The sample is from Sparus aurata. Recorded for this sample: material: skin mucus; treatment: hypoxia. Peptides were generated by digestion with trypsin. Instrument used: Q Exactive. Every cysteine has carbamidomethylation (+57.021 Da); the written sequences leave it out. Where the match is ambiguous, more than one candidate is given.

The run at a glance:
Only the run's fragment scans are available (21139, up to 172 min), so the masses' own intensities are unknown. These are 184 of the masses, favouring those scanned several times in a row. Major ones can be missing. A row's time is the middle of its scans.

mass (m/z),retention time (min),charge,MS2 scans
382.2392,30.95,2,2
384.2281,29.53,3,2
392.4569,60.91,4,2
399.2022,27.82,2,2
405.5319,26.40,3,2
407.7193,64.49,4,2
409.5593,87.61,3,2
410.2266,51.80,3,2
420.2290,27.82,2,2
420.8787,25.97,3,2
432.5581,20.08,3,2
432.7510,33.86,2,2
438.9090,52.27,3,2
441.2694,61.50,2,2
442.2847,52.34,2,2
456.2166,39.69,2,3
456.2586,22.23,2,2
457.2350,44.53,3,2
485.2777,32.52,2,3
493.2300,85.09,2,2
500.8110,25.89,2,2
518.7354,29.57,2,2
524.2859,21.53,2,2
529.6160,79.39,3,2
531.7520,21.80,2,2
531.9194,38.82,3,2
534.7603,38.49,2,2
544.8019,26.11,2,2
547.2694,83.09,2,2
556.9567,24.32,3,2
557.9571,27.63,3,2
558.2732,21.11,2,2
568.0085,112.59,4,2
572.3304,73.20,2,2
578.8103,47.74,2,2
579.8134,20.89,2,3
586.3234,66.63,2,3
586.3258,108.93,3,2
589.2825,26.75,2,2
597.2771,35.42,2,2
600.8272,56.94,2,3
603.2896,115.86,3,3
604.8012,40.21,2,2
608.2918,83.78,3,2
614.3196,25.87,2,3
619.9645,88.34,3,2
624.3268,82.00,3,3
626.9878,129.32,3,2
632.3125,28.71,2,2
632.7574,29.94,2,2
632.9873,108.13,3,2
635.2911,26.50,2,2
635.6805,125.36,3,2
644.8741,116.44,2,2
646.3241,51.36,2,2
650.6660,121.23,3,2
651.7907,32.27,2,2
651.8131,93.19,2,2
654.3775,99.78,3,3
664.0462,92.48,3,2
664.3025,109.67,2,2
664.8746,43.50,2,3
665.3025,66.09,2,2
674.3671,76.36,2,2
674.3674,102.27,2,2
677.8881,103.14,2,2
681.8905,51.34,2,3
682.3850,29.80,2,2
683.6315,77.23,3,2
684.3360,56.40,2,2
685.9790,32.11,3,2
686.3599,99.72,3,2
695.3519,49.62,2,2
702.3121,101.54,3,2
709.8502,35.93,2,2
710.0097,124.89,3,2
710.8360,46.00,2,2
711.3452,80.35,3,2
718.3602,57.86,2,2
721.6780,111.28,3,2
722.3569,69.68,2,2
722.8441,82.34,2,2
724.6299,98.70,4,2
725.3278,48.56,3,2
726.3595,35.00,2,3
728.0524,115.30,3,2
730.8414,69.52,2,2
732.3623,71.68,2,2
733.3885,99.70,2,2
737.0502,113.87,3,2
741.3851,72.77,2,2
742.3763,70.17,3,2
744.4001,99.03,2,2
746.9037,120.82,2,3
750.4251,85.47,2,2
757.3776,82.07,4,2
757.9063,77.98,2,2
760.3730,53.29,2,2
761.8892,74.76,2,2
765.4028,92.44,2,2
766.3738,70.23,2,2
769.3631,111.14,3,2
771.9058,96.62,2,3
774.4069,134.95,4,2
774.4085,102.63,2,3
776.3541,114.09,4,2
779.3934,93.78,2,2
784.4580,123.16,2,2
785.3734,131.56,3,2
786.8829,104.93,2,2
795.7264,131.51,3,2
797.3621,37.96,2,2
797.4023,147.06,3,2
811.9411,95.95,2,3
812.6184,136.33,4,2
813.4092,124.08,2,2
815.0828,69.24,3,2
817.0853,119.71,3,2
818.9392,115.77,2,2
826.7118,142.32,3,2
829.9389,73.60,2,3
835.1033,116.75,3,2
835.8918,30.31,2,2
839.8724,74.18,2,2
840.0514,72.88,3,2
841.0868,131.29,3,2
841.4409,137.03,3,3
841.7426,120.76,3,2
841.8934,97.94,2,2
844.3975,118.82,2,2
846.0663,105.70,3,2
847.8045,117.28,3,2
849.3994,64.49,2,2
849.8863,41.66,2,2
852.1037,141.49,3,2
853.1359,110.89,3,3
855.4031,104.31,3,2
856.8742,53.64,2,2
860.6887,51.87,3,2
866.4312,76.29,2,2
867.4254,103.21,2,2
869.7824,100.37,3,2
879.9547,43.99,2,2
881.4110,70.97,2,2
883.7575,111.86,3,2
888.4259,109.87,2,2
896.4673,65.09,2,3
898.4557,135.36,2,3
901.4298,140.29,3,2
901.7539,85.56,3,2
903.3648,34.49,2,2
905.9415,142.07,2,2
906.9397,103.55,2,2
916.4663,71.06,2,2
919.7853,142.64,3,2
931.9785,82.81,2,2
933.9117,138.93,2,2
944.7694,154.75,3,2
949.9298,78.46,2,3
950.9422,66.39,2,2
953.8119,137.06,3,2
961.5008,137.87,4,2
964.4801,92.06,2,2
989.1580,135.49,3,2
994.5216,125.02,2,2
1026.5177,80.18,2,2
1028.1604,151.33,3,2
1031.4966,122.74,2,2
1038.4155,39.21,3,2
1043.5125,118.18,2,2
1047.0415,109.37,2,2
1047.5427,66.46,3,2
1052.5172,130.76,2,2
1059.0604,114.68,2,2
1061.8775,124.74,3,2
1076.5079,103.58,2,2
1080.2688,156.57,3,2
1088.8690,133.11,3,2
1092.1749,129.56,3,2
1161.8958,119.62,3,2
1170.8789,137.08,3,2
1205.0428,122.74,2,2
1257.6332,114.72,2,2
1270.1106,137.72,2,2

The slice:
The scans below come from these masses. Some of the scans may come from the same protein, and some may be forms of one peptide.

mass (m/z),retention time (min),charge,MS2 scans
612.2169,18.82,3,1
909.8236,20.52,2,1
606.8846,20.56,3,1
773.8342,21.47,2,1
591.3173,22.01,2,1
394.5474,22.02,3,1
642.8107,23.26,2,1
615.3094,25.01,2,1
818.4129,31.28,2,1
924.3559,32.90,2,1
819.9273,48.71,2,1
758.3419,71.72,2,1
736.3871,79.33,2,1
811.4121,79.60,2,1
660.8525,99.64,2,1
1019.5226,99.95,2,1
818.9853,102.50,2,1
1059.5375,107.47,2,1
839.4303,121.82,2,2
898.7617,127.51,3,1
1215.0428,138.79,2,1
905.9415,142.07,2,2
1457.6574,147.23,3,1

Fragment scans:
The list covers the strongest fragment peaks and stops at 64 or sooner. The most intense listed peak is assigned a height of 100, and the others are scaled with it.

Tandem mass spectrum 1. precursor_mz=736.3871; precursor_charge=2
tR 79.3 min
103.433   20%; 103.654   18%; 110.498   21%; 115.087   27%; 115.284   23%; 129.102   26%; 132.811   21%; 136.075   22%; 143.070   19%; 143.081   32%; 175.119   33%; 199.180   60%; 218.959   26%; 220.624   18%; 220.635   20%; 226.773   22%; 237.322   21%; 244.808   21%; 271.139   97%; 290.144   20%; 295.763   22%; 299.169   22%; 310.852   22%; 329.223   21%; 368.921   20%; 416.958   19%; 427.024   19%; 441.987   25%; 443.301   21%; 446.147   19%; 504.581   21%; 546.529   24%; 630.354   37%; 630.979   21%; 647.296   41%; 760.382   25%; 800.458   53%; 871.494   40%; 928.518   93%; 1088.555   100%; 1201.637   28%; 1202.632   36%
First choice: AAQLCGAGLAAVVDR, probability 0.99
Protein: Hexokinase-2 (hk2, A0A671Y8X4)
Ions assigned: [(115.087, "a2"), (143.081, "b2"), (175.119, "y1"), (271.139, "b3"), (290.144, "y2"), (299.169, "internal-GAGL"), (630.354, "y6"), (800.458, "y8"), (871.494, "y9"), (928.518, "y10"), (1088.555, "y11"), (1201.637, "y12"), (1202.632, "y12 isotope")]

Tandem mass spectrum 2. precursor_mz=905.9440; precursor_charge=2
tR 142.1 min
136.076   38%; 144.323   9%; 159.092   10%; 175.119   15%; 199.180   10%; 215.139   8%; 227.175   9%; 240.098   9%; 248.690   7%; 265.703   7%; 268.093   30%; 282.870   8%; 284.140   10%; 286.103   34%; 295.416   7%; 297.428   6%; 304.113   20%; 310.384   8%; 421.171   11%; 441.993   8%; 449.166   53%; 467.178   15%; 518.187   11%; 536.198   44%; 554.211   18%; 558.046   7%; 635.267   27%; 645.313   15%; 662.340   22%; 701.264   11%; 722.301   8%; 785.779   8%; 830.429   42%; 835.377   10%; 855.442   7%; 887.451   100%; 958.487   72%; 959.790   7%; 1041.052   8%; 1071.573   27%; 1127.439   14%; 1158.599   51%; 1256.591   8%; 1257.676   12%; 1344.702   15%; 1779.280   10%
First choice: [+42.0106]-SSSYSVSLAGPAPWGFR, probability 0.99
Protein: PDZ and LIM domain 5b (PDLIM5, A0A671XU18)
Ions assigned: [(136.076, "imm. Y"), (159.092, "imm. W"), (175.119, "y1"), (284.140, "internal-PW"), (286.103, "b3-H2O"), (304.113, "b3"), (449.166, "b4-H2O"), (467.178, "b4"), (536.198, "b5-H2O"), (554.211, "b5"), (635.267, "b6-H2O"), (645.313, "y5-NH3"), (662.340, "y5"), (722.301, "b7-H2O"), (830.429, "y7"), (835.377, "b8-H2O"), (887.451, "y8"), (958.487, "y9"), (1071.573, "y10"), (1158.599, "y11"), (1257.676, "y12"), (1344.702, "y13")]

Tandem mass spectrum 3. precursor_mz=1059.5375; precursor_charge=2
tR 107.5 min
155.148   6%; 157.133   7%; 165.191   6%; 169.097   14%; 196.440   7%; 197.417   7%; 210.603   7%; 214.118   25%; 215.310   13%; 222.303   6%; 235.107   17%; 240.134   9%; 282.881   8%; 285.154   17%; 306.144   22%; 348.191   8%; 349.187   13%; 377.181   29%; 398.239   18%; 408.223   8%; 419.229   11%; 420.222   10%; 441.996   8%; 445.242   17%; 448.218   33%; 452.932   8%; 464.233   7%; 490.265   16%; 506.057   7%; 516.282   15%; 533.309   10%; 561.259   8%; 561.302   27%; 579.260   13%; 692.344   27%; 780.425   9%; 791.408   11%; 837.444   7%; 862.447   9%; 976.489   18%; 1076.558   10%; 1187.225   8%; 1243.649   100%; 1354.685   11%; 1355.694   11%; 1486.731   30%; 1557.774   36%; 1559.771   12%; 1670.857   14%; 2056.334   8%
First choice: AAAYALADQPAVNAVIDDTTK, probability 0.99
Protein: Dihydrolipoyllysine-residue succinyltransferase component of 2-oxoglutarate dehydrogenase complex, mitochondrial (DLST, A0A671U1B9)
Ions assigned: [(169.097, "internal-PA"), (214.118, "b3"), (235.107, "internal-AY"), (285.154, "internal-AVN"), (306.144, "internal-AAY"), (348.191, "internal-YAL"), (349.187, "a4"), (377.181, "b4"), (398.239, "internal-NAVI"), (419.229, "internal-AYAL"), (420.222, "a5"), (448.218, "b5"), (464.233, "y4"), (533.309, "a6"), (561.302, "b6"), (579.260, "y5"), (692.344, "y6"), (791.408, "y7"), (862.447, "y8"), (976.489, "y9"), (1243.649, "y12"), (1354.685, "y13-NH3"), (1355.694, "y13-NH3 isotope"), (1486.731, "y14"), (1557.774, "y15"), (1670.857, "y16")]

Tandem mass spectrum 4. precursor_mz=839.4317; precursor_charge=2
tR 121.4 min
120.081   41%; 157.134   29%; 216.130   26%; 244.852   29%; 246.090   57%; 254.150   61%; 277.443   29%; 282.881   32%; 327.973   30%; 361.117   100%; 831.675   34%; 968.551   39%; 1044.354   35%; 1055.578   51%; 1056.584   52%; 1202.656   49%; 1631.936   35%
First choice: NMDIFSEPVAVANLR picked at isotope +2, probability 0.90
Protein: a variant or close relative of Si:dkey-85k7.12 (A0A671UPQ6)
Ions assigned: [(120.081, "imm. F"), (246.090, "b2"), (361.117, "b3"), (968.551, "y9"), (1055.578, "y10"), (1056.584, "y10 isotope"), (1202.656, "y11")]

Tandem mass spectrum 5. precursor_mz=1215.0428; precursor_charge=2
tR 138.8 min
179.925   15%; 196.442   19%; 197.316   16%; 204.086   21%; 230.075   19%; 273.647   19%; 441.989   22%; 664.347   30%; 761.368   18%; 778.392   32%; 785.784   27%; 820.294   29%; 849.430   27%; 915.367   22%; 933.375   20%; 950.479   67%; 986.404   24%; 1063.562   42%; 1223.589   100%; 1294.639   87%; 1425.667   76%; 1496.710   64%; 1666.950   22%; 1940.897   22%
First choice: TGNESDDTLAMACLTANCLLMK, probability 0.99
Protein: Plakophilin 1b (PKP1, A0A671YUV4)
Ions assigned: [(664.347, "y5"), (761.368, "y6-NH3"), (778.392, "y6"), (820.294, "b8"), (849.430, "y7"), (915.367, "b9-H2O"), (933.375, "b9"), (950.479, "y8"), (986.404, "b10-H2O"), (1063.562, "y9"), (1223.589, "y10"), (1294.639, "y11"), (1425.667, "y12"), (1496.710, "y13"), (1940.897, "y17")]

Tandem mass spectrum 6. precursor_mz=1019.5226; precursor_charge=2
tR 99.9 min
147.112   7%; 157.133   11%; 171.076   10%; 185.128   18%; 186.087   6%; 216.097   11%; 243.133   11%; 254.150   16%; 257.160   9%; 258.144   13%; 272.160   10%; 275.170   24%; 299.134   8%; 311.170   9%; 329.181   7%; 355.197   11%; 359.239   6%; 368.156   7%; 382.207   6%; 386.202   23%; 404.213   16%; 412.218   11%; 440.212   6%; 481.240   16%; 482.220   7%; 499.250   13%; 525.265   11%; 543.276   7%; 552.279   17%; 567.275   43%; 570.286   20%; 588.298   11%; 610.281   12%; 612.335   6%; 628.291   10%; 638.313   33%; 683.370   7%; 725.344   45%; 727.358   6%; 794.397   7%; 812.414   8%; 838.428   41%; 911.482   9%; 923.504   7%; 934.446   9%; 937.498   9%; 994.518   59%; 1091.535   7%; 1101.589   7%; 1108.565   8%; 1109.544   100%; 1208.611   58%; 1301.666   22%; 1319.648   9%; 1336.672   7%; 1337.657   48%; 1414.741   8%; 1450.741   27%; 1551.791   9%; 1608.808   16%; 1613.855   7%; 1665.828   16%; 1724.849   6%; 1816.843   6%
First choice: LASTGGTLEVN[+0.9840]GVLSAYEQK, probability 0.99
Protein: Saxitoxin and tetrodotoxin-binding protein 1-like (LOC115577674, A0A671UWA6)
Ions assigned: [(147.112, "y1"), (157.133, "a2"), (185.128, "b2"), (216.097, "internal-TGG"), (243.133, "internal-LE"), (254.150, "b3-H2O"), (257.160, "y2-H2O"), (258.144, "y2-NH3"), (272.160, "b3"), (275.170, "y2"), (329.181, "internal-GGTL"), (355.197, "b4-H2O"), (386.202, "y3-H2O"), (404.213, "y3"), (412.218, "b5-H2O"), (567.275, "y4"), (570.286, "b7-H2O"), (588.298, "b7"), (638.313, "y5"), (683.370, "b8-H2O"), (725.344, "y6"), (812.414, "b9-H2O"), (838.428, "y7"), (911.482, "b10-H2O"), (937.498, "y8"), (994.518, "y9"), (1091.535, "y10-H2O"), (1109.544, "y10"), (1208.611, "y11"), (1319.648, "y12-H2O"), (1337.657, "y12"), (1450.741, "y13"), (1551.791, "y14"), (1608.808, "y15"), (1665.828, "y16")]

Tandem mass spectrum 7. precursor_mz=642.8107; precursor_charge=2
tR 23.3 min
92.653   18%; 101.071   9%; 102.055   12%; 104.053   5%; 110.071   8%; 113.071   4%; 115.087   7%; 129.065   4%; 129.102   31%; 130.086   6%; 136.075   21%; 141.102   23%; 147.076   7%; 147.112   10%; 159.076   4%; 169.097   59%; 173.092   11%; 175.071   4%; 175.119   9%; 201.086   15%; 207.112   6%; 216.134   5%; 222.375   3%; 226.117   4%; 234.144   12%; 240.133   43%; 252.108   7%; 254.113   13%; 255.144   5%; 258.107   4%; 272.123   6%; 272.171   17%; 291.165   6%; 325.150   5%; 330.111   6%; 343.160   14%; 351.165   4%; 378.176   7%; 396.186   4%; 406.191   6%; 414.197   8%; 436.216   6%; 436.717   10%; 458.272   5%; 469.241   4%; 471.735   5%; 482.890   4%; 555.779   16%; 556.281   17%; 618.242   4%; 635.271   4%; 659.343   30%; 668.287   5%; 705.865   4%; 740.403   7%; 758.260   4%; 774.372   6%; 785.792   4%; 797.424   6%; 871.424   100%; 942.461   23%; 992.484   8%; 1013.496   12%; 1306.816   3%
First choice: SSPAAPDSNSVPR, probability 0.99
Protein: PDZ and LIM domain 5b (PDLIM5, A0A671XU18)
Ions assigned: [(141.102, "internal-PA-CO"), (147.076, "a2"), (169.097, "internal-PA"), (175.071, "b2"), (175.119, "y1"), (240.133, "internal-PAA"), (254.113, "b3-H2O"), (255.144, "y2-NH3"), (272.123, "b3"), (272.171, "y2"), (325.150, "b4-H2O"), (343.160, "b4"), (396.186, "b5-H2O"), (414.197, "b5"), (436.216, "y8^2"), (458.272, "y4"), (471.735, "y9^2"), (555.779, "y11^2"), (556.281, "y11^2 isotope"), (659.343, "y6"), (774.372, "y7"), (871.424, "y8"), (942.461, "y9"), (1013.496, "y10")]

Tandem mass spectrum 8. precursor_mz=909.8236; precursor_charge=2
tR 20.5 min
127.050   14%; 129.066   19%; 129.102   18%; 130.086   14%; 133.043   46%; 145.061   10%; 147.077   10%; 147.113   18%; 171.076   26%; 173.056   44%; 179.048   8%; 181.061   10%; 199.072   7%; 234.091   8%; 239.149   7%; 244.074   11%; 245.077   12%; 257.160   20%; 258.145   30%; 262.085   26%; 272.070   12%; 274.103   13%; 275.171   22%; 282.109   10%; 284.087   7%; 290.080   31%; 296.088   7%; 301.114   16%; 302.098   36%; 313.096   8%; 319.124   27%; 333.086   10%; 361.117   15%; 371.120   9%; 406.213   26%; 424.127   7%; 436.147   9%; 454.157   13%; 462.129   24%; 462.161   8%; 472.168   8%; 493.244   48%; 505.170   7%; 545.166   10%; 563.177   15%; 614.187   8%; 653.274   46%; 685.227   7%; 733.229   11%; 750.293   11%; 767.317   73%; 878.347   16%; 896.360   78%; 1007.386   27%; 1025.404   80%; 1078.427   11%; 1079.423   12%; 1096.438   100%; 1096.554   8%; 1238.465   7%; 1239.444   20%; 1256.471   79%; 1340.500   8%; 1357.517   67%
First choice: GDECTCAEENCSMQK, probability 0.99
Protein: Complement C3-like (LOC115582874, A0A671YQN5)
Ions assigned: [(129.102, "y1-H2O"), (130.086, "y1-NH3"), (133.043, "imm. C(cam)"), (145.061, "a2"), (147.113, "y1"), (173.056, "b2"), (234.091, "internal-CT-CO"), (244.074, "internal-CT-H2O"), (245.077, "internal-DE"), (257.160, "y2-H2O"), (258.145, "y2-NH3"), (262.085, "internal-CT"), (272.070, "internal-EC-H2O"), (274.103, "a3"), (275.171, "y2"), (284.087, "b3-H2O"), (290.080, "internal-EC"), (302.098, "b3"), (361.117, "internal-CAE"), (406.213, "y3"), (462.129, "b4"), (493.244, "y4"), (545.166, "b5-H2O"), (563.177, "b5"), (653.274, "y5"), (750.293, "y6-NH3"), (767.317, "y6"), (878.347, "y7-H2O"), (896.360, "y7"), (1007.386, "y8-H2O"), (1025.404, "y8"), (1078.427, "y9-H2O"), (1079.423, "y9-NH3"), (1096.438, "y9"), (1238.465, "y10-H2O"), (1239.444, "y10-NH3"), (1256.471, "y10"), (1340.500, "y11-NH3"), (1357.517, "y11")]

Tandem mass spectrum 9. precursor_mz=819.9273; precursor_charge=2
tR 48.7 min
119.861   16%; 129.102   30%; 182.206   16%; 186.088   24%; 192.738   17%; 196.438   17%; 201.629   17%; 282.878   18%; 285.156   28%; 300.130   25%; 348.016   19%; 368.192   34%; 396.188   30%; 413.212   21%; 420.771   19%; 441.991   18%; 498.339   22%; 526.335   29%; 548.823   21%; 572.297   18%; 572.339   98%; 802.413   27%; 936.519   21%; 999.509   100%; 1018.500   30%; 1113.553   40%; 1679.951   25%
First choice: QGNIINPSQDPQLSK, probability 0.90
Protein: 2-oxoisovalerate dehydrogenase subunit alpha (BCKDHA, A0A671XLX9)
Ions assigned: [(129.102, "y1-H2O"), (186.088, "b2"), (285.156, "internal-GNI"), (300.130, "b3"), (396.188, "b4-NH3"), (413.212, "b4"), (572.339, "y5"), (999.509, "y9"), (1113.553, "y10")]

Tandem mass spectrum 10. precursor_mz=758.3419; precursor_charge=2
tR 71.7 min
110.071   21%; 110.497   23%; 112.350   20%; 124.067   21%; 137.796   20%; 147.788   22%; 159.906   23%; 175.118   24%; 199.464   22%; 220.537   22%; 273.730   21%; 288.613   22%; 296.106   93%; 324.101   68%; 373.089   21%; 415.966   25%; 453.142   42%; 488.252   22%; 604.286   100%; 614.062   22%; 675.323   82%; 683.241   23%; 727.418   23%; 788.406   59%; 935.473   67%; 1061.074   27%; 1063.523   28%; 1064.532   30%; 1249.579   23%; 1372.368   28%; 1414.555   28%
First choice: CYEQFLAPTCAR, probability 0.99
Protein: PDZ and LIM domain 5b (PDLIM5, A0A671XU18)
Ions assigned: [(175.118, "y1"), (296.106, "a2"), (324.101, "b2"), (453.142, "b3"), (604.286, "y5"), (675.323, "y6"), (788.406, "y7"), (935.473, "y8"), (1063.523, "y9"), (1064.532, "y9 isotope")]

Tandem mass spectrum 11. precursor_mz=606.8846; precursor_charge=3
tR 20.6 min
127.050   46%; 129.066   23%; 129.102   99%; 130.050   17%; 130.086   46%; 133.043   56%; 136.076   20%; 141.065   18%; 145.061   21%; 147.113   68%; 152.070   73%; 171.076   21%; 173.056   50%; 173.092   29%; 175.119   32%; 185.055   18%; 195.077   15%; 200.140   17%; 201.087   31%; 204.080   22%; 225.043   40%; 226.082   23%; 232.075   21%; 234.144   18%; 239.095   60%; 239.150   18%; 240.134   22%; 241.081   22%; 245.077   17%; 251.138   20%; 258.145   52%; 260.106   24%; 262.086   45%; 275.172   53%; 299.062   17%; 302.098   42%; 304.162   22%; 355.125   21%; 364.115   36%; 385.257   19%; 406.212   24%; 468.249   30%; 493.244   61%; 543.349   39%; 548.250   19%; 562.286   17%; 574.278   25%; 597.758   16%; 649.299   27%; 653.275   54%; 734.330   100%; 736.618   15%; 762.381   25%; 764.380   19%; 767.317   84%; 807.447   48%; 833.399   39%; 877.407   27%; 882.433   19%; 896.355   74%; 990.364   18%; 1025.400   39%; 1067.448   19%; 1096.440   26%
The same neutral mass as scan 8, in a different charge state and at about the same time. Shared peaks include scan 8's y2, y3, y4, y5, y6, y7, y8 and y9.
First choice: GDECTCAEENCSMQK, probability 0.99
Protein: Complement C3-like (LOC115582874, A0A671YQN5)
Ions assigned: [(129.102, "y1-H2O"), (130.086, "y1-NH3"), (133.043, "imm. C(cam)"), (145.061, "a2"), (147.113, "y1"), (173.056, "b2"), (258.145, "y2-NH3"), (275.172, "y2"), (302.098, "b3"), (406.212, "y3"), (493.244, "y4"), (653.275, "y5"), (767.317, "y6"), (896.355, "y7"), (1025.400, "y8"), (1096.440, "y9")]

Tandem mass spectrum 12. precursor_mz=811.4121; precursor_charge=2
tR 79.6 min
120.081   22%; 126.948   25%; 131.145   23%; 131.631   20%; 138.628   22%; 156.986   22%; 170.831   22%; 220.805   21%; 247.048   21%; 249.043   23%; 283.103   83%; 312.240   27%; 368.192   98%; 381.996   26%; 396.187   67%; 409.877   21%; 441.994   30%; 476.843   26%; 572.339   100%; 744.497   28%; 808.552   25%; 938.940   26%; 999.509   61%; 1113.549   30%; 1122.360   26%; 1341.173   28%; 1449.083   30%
Compared with scan 9, the neutral mass is about 17.03 Da lighter. Recurring here: scan 9's y5, y9 and y10. Moved by the same mass: scan 9's b3 to 283.103, b4 to 396.187.
First choice: [-17.0265]-QGNIINPSQDPQLSK, probability 0.90
Protein: 2-oxoisovalerate dehydrogenase subunit alpha (BCKDHA, A0A671XLX9)
Ions assigned: [(283.103, "b3"), (368.192, "a4"), (396.187, "b4"), (572.339, "y5"), (999.509, "y9"), (1113.549, "y10")]

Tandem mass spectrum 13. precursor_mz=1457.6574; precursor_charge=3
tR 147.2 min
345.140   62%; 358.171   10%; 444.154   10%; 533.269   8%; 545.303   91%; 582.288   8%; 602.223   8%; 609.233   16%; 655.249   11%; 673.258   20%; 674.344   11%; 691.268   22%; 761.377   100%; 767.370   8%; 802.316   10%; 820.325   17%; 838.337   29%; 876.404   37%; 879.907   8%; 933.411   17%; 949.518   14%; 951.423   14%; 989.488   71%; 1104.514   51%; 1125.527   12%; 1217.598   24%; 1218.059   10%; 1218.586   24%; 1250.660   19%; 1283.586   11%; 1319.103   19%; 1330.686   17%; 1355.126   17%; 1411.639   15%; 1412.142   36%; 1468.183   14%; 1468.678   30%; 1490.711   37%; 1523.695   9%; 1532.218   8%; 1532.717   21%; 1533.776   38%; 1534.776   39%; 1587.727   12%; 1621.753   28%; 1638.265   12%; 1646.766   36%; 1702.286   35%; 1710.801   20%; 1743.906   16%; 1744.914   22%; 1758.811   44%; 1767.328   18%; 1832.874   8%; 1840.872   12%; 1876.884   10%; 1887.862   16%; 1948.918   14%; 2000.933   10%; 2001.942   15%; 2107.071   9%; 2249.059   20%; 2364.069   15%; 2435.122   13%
First choice: no peptide assigned

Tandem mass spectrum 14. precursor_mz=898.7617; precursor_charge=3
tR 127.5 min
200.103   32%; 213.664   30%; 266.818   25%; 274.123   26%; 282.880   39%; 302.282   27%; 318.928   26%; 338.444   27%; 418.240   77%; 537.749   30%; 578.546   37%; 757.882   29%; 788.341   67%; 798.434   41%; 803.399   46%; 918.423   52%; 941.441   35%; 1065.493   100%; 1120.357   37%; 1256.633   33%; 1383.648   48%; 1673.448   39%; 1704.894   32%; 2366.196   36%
First choice: AQALDRDGNLVDDFVFDGGVGDVGSR, probability 0.90
Protein: L-2-hydroxyglutarate dehydrogenase, mitochondrial (L2HGDH, A0A671X3U8)
Ions assigned: [(200.103, "b2"), (418.240, "y4"), (803.399, "y9"), (918.423, "y10"), (941.441, "b9"), (1065.493, "y11"), (1383.648, "b13")]

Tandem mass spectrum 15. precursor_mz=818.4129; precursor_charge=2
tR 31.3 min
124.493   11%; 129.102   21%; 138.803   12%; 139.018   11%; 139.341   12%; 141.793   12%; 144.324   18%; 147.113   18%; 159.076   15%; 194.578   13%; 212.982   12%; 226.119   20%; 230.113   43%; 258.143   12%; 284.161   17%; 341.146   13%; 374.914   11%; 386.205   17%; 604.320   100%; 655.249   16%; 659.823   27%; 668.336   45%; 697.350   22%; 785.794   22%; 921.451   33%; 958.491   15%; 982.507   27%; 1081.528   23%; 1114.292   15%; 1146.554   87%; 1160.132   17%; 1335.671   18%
First choice: SAAAPRN[+0.9840]GNVSSASAFK, probability 0.80; else SAAAPRNGNVSSASAFK picked at isotope +1, probability 0.05; else something unlisted, probability 0.15
Protein: PDZ and LIM domain 5b (PDLIM5, A0A671XU18)
Ions assigned (top candidate): [(129.102, "y1-H2O"), (147.113, "y1"), (159.076, "b2"), (230.113, "b3"), (659.823, "y13-NH3^2"), (668.336, "y13^2"), (697.350, "y7"), (921.451, "b10-H2O"), (1335.671, "y13")]

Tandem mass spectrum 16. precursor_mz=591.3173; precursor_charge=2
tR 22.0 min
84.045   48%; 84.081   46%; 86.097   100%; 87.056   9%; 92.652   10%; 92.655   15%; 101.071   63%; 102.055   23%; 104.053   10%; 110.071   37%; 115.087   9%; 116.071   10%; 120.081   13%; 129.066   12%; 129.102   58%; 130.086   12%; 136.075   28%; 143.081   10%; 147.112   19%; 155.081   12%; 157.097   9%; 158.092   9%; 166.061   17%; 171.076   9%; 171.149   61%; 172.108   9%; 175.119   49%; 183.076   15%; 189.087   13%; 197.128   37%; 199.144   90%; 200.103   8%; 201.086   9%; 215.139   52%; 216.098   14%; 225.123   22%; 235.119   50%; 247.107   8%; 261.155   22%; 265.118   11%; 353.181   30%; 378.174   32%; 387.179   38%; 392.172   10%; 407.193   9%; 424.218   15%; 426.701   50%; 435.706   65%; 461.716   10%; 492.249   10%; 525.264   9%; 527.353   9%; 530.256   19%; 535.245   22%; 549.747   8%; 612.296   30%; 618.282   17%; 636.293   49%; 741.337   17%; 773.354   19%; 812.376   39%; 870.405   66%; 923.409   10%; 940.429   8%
First choice: VVLPHTTGSDR, probability 0.99
Protein: Plakophilin 1b (PKP1, A0A671YUV4)
Ions assigned: [(86.097, "imm. L/I"), (110.071, "imm. H"), (158.092, "y1-NH3"), (171.149, "a2"), (175.119, "y1"), (199.144, "b2"), (235.119, "internal-PH"), (378.174, "y7-H2O^2"), (387.179, "y7^2"), (426.701, "y8-H2O^2"), (435.706, "y8^2"), (492.249, "y9^2"), (535.245, "y5"), (618.282, "y6-H2O"), (636.293, "y6"), (773.354, "y7"), (870.405, "y8")]
Likely co-fragmented peptide: ELQAESTYNK [z=2] - y1 147.112, y2 261.155, y3 424.218, y4 525.264, y5 612.296, y6 741.337, y7 812.376, y8 940.429

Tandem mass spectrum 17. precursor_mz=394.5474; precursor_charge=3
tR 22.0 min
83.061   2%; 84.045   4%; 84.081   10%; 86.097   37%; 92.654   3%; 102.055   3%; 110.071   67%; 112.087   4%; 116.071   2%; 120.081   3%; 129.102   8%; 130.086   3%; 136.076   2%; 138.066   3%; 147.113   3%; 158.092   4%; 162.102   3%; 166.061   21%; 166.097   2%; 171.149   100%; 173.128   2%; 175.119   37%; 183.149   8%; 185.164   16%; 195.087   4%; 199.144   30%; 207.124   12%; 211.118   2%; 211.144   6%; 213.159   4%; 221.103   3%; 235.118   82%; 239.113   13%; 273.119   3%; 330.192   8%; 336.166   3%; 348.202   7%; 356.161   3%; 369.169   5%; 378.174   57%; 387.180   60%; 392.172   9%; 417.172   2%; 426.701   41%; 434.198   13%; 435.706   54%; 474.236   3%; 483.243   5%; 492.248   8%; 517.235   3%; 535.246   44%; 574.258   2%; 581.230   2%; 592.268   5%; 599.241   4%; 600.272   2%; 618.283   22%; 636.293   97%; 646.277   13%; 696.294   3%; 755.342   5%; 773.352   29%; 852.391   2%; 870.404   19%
The same neutral mass as scan 16, at another charge and at about the same time. Recurring here: that scan's y1, y5, y6, y7, y7^2, y8, y8^2 and y9^2.
First choice: VVLPHTTGSDR, probability 0.99
Protein: Plakophilin 1b (PKP1, A0A671YUV4)
Ions assigned: [(86.097, "imm. L/I"), (110.071, "imm. H"), (112.087, "imm. R-NH3"), (158.092, "y1-NH3"), (171.149, "a2"), (175.119, "y1"), (183.149, "internal-LP-CO"), (185.164, "internal-VL-CO"), (199.144, "b2"), (207.124, "internal-PH-CO"), (211.118, "internal-HT-CO"), (211.144, "internal-LP"), (213.159, "internal-VL"), (221.103, "internal-HT-H2O"), (235.118, "internal-PH"), (239.113, "internal-HT"), (273.119, "y2-NH3"), (336.166, "internal-PHT"), (348.202, "internal-LPH"), (378.174, "y7-H2O^2"), (387.180, "y7^2"), (417.172, "y4-NH3"), (426.701, "y8-H2O^2"), (434.198, "y4"), (435.706, "y8^2"), (483.243, "y9-H2O^2"), (492.248, "y9^2"), (517.235, "y5-H2O"), (535.246, "y5"), (618.283, "y6-H2O"), (636.293, "y6"), (755.342, "y7-H2O"), (773.352, "y7"), (852.391, "y8-H2O"), (870.404, "y8")]

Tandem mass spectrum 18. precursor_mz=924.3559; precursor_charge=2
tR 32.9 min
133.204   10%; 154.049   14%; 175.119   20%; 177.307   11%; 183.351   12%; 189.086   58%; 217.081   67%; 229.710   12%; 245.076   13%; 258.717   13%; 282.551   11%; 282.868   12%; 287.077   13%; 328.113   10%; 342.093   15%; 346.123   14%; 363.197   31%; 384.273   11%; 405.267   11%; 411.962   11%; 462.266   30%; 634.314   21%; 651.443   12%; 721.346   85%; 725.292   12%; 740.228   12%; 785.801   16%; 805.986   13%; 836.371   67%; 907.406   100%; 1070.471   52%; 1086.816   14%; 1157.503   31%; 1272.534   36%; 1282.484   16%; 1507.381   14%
First choice: SEEDDDSYADSGDVTSR, probability 0.99
Protein: a variant or close relative of Complement C3-like (LOC115582874, A0A671YQN5)
Ions assigned: [(175.119, "y1"), (189.086, "a2"), (217.081, "b2"), (245.076, "internal-ED"), (328.113, "b3-H2O"), (346.123, "b3"), (363.197, "y3"), (462.266, "y4"), (634.314, "y6"), (721.346, "y7"), (836.371, "y8"), (907.406, "y9"), (1070.471, "y10"), (1157.503, "y11"), (1272.534, "y12")]

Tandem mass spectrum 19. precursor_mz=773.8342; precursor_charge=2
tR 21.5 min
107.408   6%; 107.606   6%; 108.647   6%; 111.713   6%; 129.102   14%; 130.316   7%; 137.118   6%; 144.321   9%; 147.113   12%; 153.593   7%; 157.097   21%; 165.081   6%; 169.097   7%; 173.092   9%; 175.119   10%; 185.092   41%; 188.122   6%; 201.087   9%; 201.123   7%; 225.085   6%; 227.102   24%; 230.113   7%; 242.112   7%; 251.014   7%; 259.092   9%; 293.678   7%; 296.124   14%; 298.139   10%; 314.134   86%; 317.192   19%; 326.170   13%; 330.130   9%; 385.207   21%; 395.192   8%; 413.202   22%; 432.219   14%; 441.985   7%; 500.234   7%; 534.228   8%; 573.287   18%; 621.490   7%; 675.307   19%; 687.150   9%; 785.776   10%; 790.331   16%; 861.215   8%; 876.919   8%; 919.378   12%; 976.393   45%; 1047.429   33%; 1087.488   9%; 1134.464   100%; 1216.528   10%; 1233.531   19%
First choice: SPEVSAGEDQDDAAR, probability 0.99
Protein: Caldesmon 1b (A0A671WYI9)
Ions assigned: [(157.097, "a2"), (175.119, "y1"), (185.092, "b2"), (227.102, "internal-PE"), (296.124, "b3-H2O"), (314.134, "b3"), (317.192, "y3"), (326.170, "internal-PEV"), (385.207, "a4"), (395.192, "b4-H2O"), (413.202, "b4"), (432.219, "y4"), (500.234, "b5"), (675.307, "y6"), (790.331, "y7"), (919.378, "y8"), (976.393, "y9"), (1047.429, "y10"), (1134.464, "y11"), (1233.531, "y12")]

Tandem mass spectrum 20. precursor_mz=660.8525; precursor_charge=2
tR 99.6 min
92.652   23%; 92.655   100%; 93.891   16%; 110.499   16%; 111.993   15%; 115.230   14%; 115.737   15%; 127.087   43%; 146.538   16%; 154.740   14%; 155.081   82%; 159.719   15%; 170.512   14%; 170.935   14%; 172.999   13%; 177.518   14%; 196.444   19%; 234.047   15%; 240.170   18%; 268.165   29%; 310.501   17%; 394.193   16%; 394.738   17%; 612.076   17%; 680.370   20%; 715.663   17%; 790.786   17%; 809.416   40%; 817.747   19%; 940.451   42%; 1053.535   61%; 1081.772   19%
First choice: GPILMELQTYR, probability 0.99
Protein: Pyruvate dehydrogenase E1 component subunit alpha (pdha1a, A0A671TQF2)
Ions assigned: [(127.087, "a2"), (155.081, "b2"), (240.170, "a3"), (268.165, "b3"), (680.370, "y5"), (809.416, "y6"), (940.451, "y7"), (1053.535, "y8")]

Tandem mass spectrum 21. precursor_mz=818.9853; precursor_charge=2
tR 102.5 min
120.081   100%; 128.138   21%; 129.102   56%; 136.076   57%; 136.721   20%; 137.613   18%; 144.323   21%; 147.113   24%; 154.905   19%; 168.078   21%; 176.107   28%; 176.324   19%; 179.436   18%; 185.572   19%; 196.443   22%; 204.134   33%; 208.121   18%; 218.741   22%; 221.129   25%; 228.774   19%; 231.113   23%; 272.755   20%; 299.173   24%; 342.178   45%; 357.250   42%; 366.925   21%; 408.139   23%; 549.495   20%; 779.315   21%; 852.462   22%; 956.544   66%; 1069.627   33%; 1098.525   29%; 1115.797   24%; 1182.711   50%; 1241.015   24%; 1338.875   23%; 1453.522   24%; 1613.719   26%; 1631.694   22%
First choice: GVQGIIIVNSEGIPIK, probability 0.90
Protein: Dynein light chain roadblock (DYNLRB1, A0A671W266)
Ions assigned: [(129.102, "a2"), (147.113, "y1"), (299.173, "internal-QGI"), (342.178, "b4"), (357.250, "y3"), (956.544, "y9"), (1069.627, "y10"), (1182.711, "y11")]

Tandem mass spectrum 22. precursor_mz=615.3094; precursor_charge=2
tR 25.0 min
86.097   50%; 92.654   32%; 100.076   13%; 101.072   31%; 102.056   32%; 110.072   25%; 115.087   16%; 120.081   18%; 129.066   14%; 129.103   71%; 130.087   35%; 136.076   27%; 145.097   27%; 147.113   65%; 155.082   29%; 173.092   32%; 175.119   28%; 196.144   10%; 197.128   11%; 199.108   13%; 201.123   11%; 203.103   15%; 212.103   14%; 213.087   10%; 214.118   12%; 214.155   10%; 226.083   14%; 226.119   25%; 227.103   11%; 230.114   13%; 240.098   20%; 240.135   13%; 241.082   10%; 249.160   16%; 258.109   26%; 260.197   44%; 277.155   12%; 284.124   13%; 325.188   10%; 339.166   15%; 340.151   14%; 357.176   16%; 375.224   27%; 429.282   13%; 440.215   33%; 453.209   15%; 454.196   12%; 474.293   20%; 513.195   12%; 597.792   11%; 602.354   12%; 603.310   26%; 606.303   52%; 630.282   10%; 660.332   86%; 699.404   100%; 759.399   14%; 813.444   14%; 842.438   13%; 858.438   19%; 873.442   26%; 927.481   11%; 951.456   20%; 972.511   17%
First choice: QEVNVGPETTR, probability 0.99
Protein: a variant or close relative of Complement C3-like (LOC115582874, A0A671YQN5)
Ions assigned: [(101.072, "a1"), (102.056, "imm. E"), (175.119, "y1"), (230.114, "a2"), (240.098, "b2-H2O"), (241.082, "b2-NH3"), (258.109, "b2"), (284.124, "internal-GPE"), (339.166, "b3-H2O"), (340.151, "b3-NH3"), (357.176, "b3"), (453.209, "b4-H2O"), (454.196, "b4-NH3"), (603.310, "y5"), (606.303, "prec-H2O^2"), (660.332, "y6"), (759.399, "y7"), (873.442, "y8"), (972.511, "y9")]

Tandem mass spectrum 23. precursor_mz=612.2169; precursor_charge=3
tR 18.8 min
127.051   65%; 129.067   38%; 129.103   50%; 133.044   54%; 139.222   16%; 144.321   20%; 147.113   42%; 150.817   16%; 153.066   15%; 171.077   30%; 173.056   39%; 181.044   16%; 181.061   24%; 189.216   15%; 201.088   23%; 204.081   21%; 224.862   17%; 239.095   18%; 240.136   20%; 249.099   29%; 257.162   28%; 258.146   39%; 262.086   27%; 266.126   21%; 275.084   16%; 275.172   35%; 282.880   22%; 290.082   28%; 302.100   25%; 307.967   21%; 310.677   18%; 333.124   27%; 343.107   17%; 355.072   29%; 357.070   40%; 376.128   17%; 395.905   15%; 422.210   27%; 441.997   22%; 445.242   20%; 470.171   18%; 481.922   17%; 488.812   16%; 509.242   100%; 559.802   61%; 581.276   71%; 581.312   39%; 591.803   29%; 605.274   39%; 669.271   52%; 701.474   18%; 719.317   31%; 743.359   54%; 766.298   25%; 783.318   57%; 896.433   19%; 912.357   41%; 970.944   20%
Compared with scan 8, this peptide measures about 16.00 Da heavier. Recurring here: scan 8's b2, b3, y1 and y2. Moved by the same mass: that scan's y3 to 422.210, y4 to 509.242, y5 to 669.271, y6 to 783.318, y7 to 912.357.
First choice: GDECTCAEENCSM[+15.9949]QK, probability 0.99
Protein: Complement C3-like (LOC115582874, A0A671YQN5)
Ions assigned: [(129.103, "y1-H2O"), (133.044, "imm. C(cam)"), (147.113, "y1"), (173.056, "b2"), (257.162, "y2-H2O"), (258.146, "y2-NH3"), (275.172, "y2"), (302.100, "b3"), (333.124, "internal-TCA"), (422.210, "y3"), (445.242, "y4-CH4SO"), (509.242, "y4"), (605.274, "y5-CH4SO"), (669.271, "y5"), (719.317, "y6-CH4SO"), (783.318, "y6"), (912.357, "y7")]

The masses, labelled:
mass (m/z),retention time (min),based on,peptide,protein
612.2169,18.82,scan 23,GDECTCAEENCSM[+15.9949]QK,Complement C3-like (A0A671YQN5)
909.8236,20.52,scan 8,GDECTCAEENCSMQK,Complement C3-like (A0A671YQN5)
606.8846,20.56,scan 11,GDECTCAEENCSMQK,Complement C3-like (A0A671YQN5)
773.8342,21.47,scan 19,SPEVSAGEDQDDAAR,Caldesmon 1b (A0A671WYI9)
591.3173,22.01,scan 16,VVLPHTTGSDR,PKP1
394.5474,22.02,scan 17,VVLPHTTGSDR,PKP1
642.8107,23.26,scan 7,SSPAAPDSNSVPR,PDLIM5
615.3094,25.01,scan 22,QEVNVGPETTR,a variant or close relative of Complement C3-like (A0A671YQN5)
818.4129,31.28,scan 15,SAAAPRN[+0.9840]GNVSSASAFK (uncertain),PDLIM5
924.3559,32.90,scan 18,SEEDDDSYADSGDVTSR,a variant or close relative of Complement C3-like (A0A671YQN5)
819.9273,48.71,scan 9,QGNIINPSQDPQLSK,BCKDHA
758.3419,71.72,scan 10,CYEQFLAPTCAR,PDLIM5
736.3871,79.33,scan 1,AAQLCGAGLAAVVDR,hk2
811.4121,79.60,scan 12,[-17.0265]-QGNIINPSQDPQLSK,BCKDHA
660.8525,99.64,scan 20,GPILMELQTYR,pdha1a
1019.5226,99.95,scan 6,LASTGGTLEVN[+0.9840]GVLSAYEQK,Saxitoxin and tetrodotoxin-binding protein 1-like (A0A671UWA6)
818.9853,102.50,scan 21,GVQGIIIVNSEGIPIK,DYNLRB1
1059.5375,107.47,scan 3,AAAYALADQPAVNAVIDDTTK,DLST
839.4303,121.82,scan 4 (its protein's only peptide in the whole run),NMDIFSEPVAVANLR picked at isotope +2,a variant or close relative of Si:dkey-85k7.12 (A0A671UPQ6) (rests on one peptide)
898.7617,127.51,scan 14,AQALDRDGNLVDDFVFDGGVGDVGSR,L2HGDH
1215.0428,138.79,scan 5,TGNESDDTLAMACLTANCLLMK,PKP1
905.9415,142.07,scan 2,[+42.0106]-SSSYSVSLAGPAPWGFR,PDLIM5
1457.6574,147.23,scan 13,unassigned,-

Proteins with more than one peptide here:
- Scans 2, 7, 10 and 15: 4 peptides of PDZ and LIM domain 5b (PDLIM5, A0A671XU18). These scans cover residues 2-18, 179-191, 350-366 and 485-496 of its 628 residues.
- Scans 5, 16 and 17: 2 peptides of Plakophilin 1b (PKP1, A0A671YUV4). These scans cover residues 408-418 and 657-678 of its 754 residues.
- Scans 8, 11, 18, 22 and 23: 3 peptides of Complement C3-like (LOC115582874, A0A671YQN5) or of its close relatives.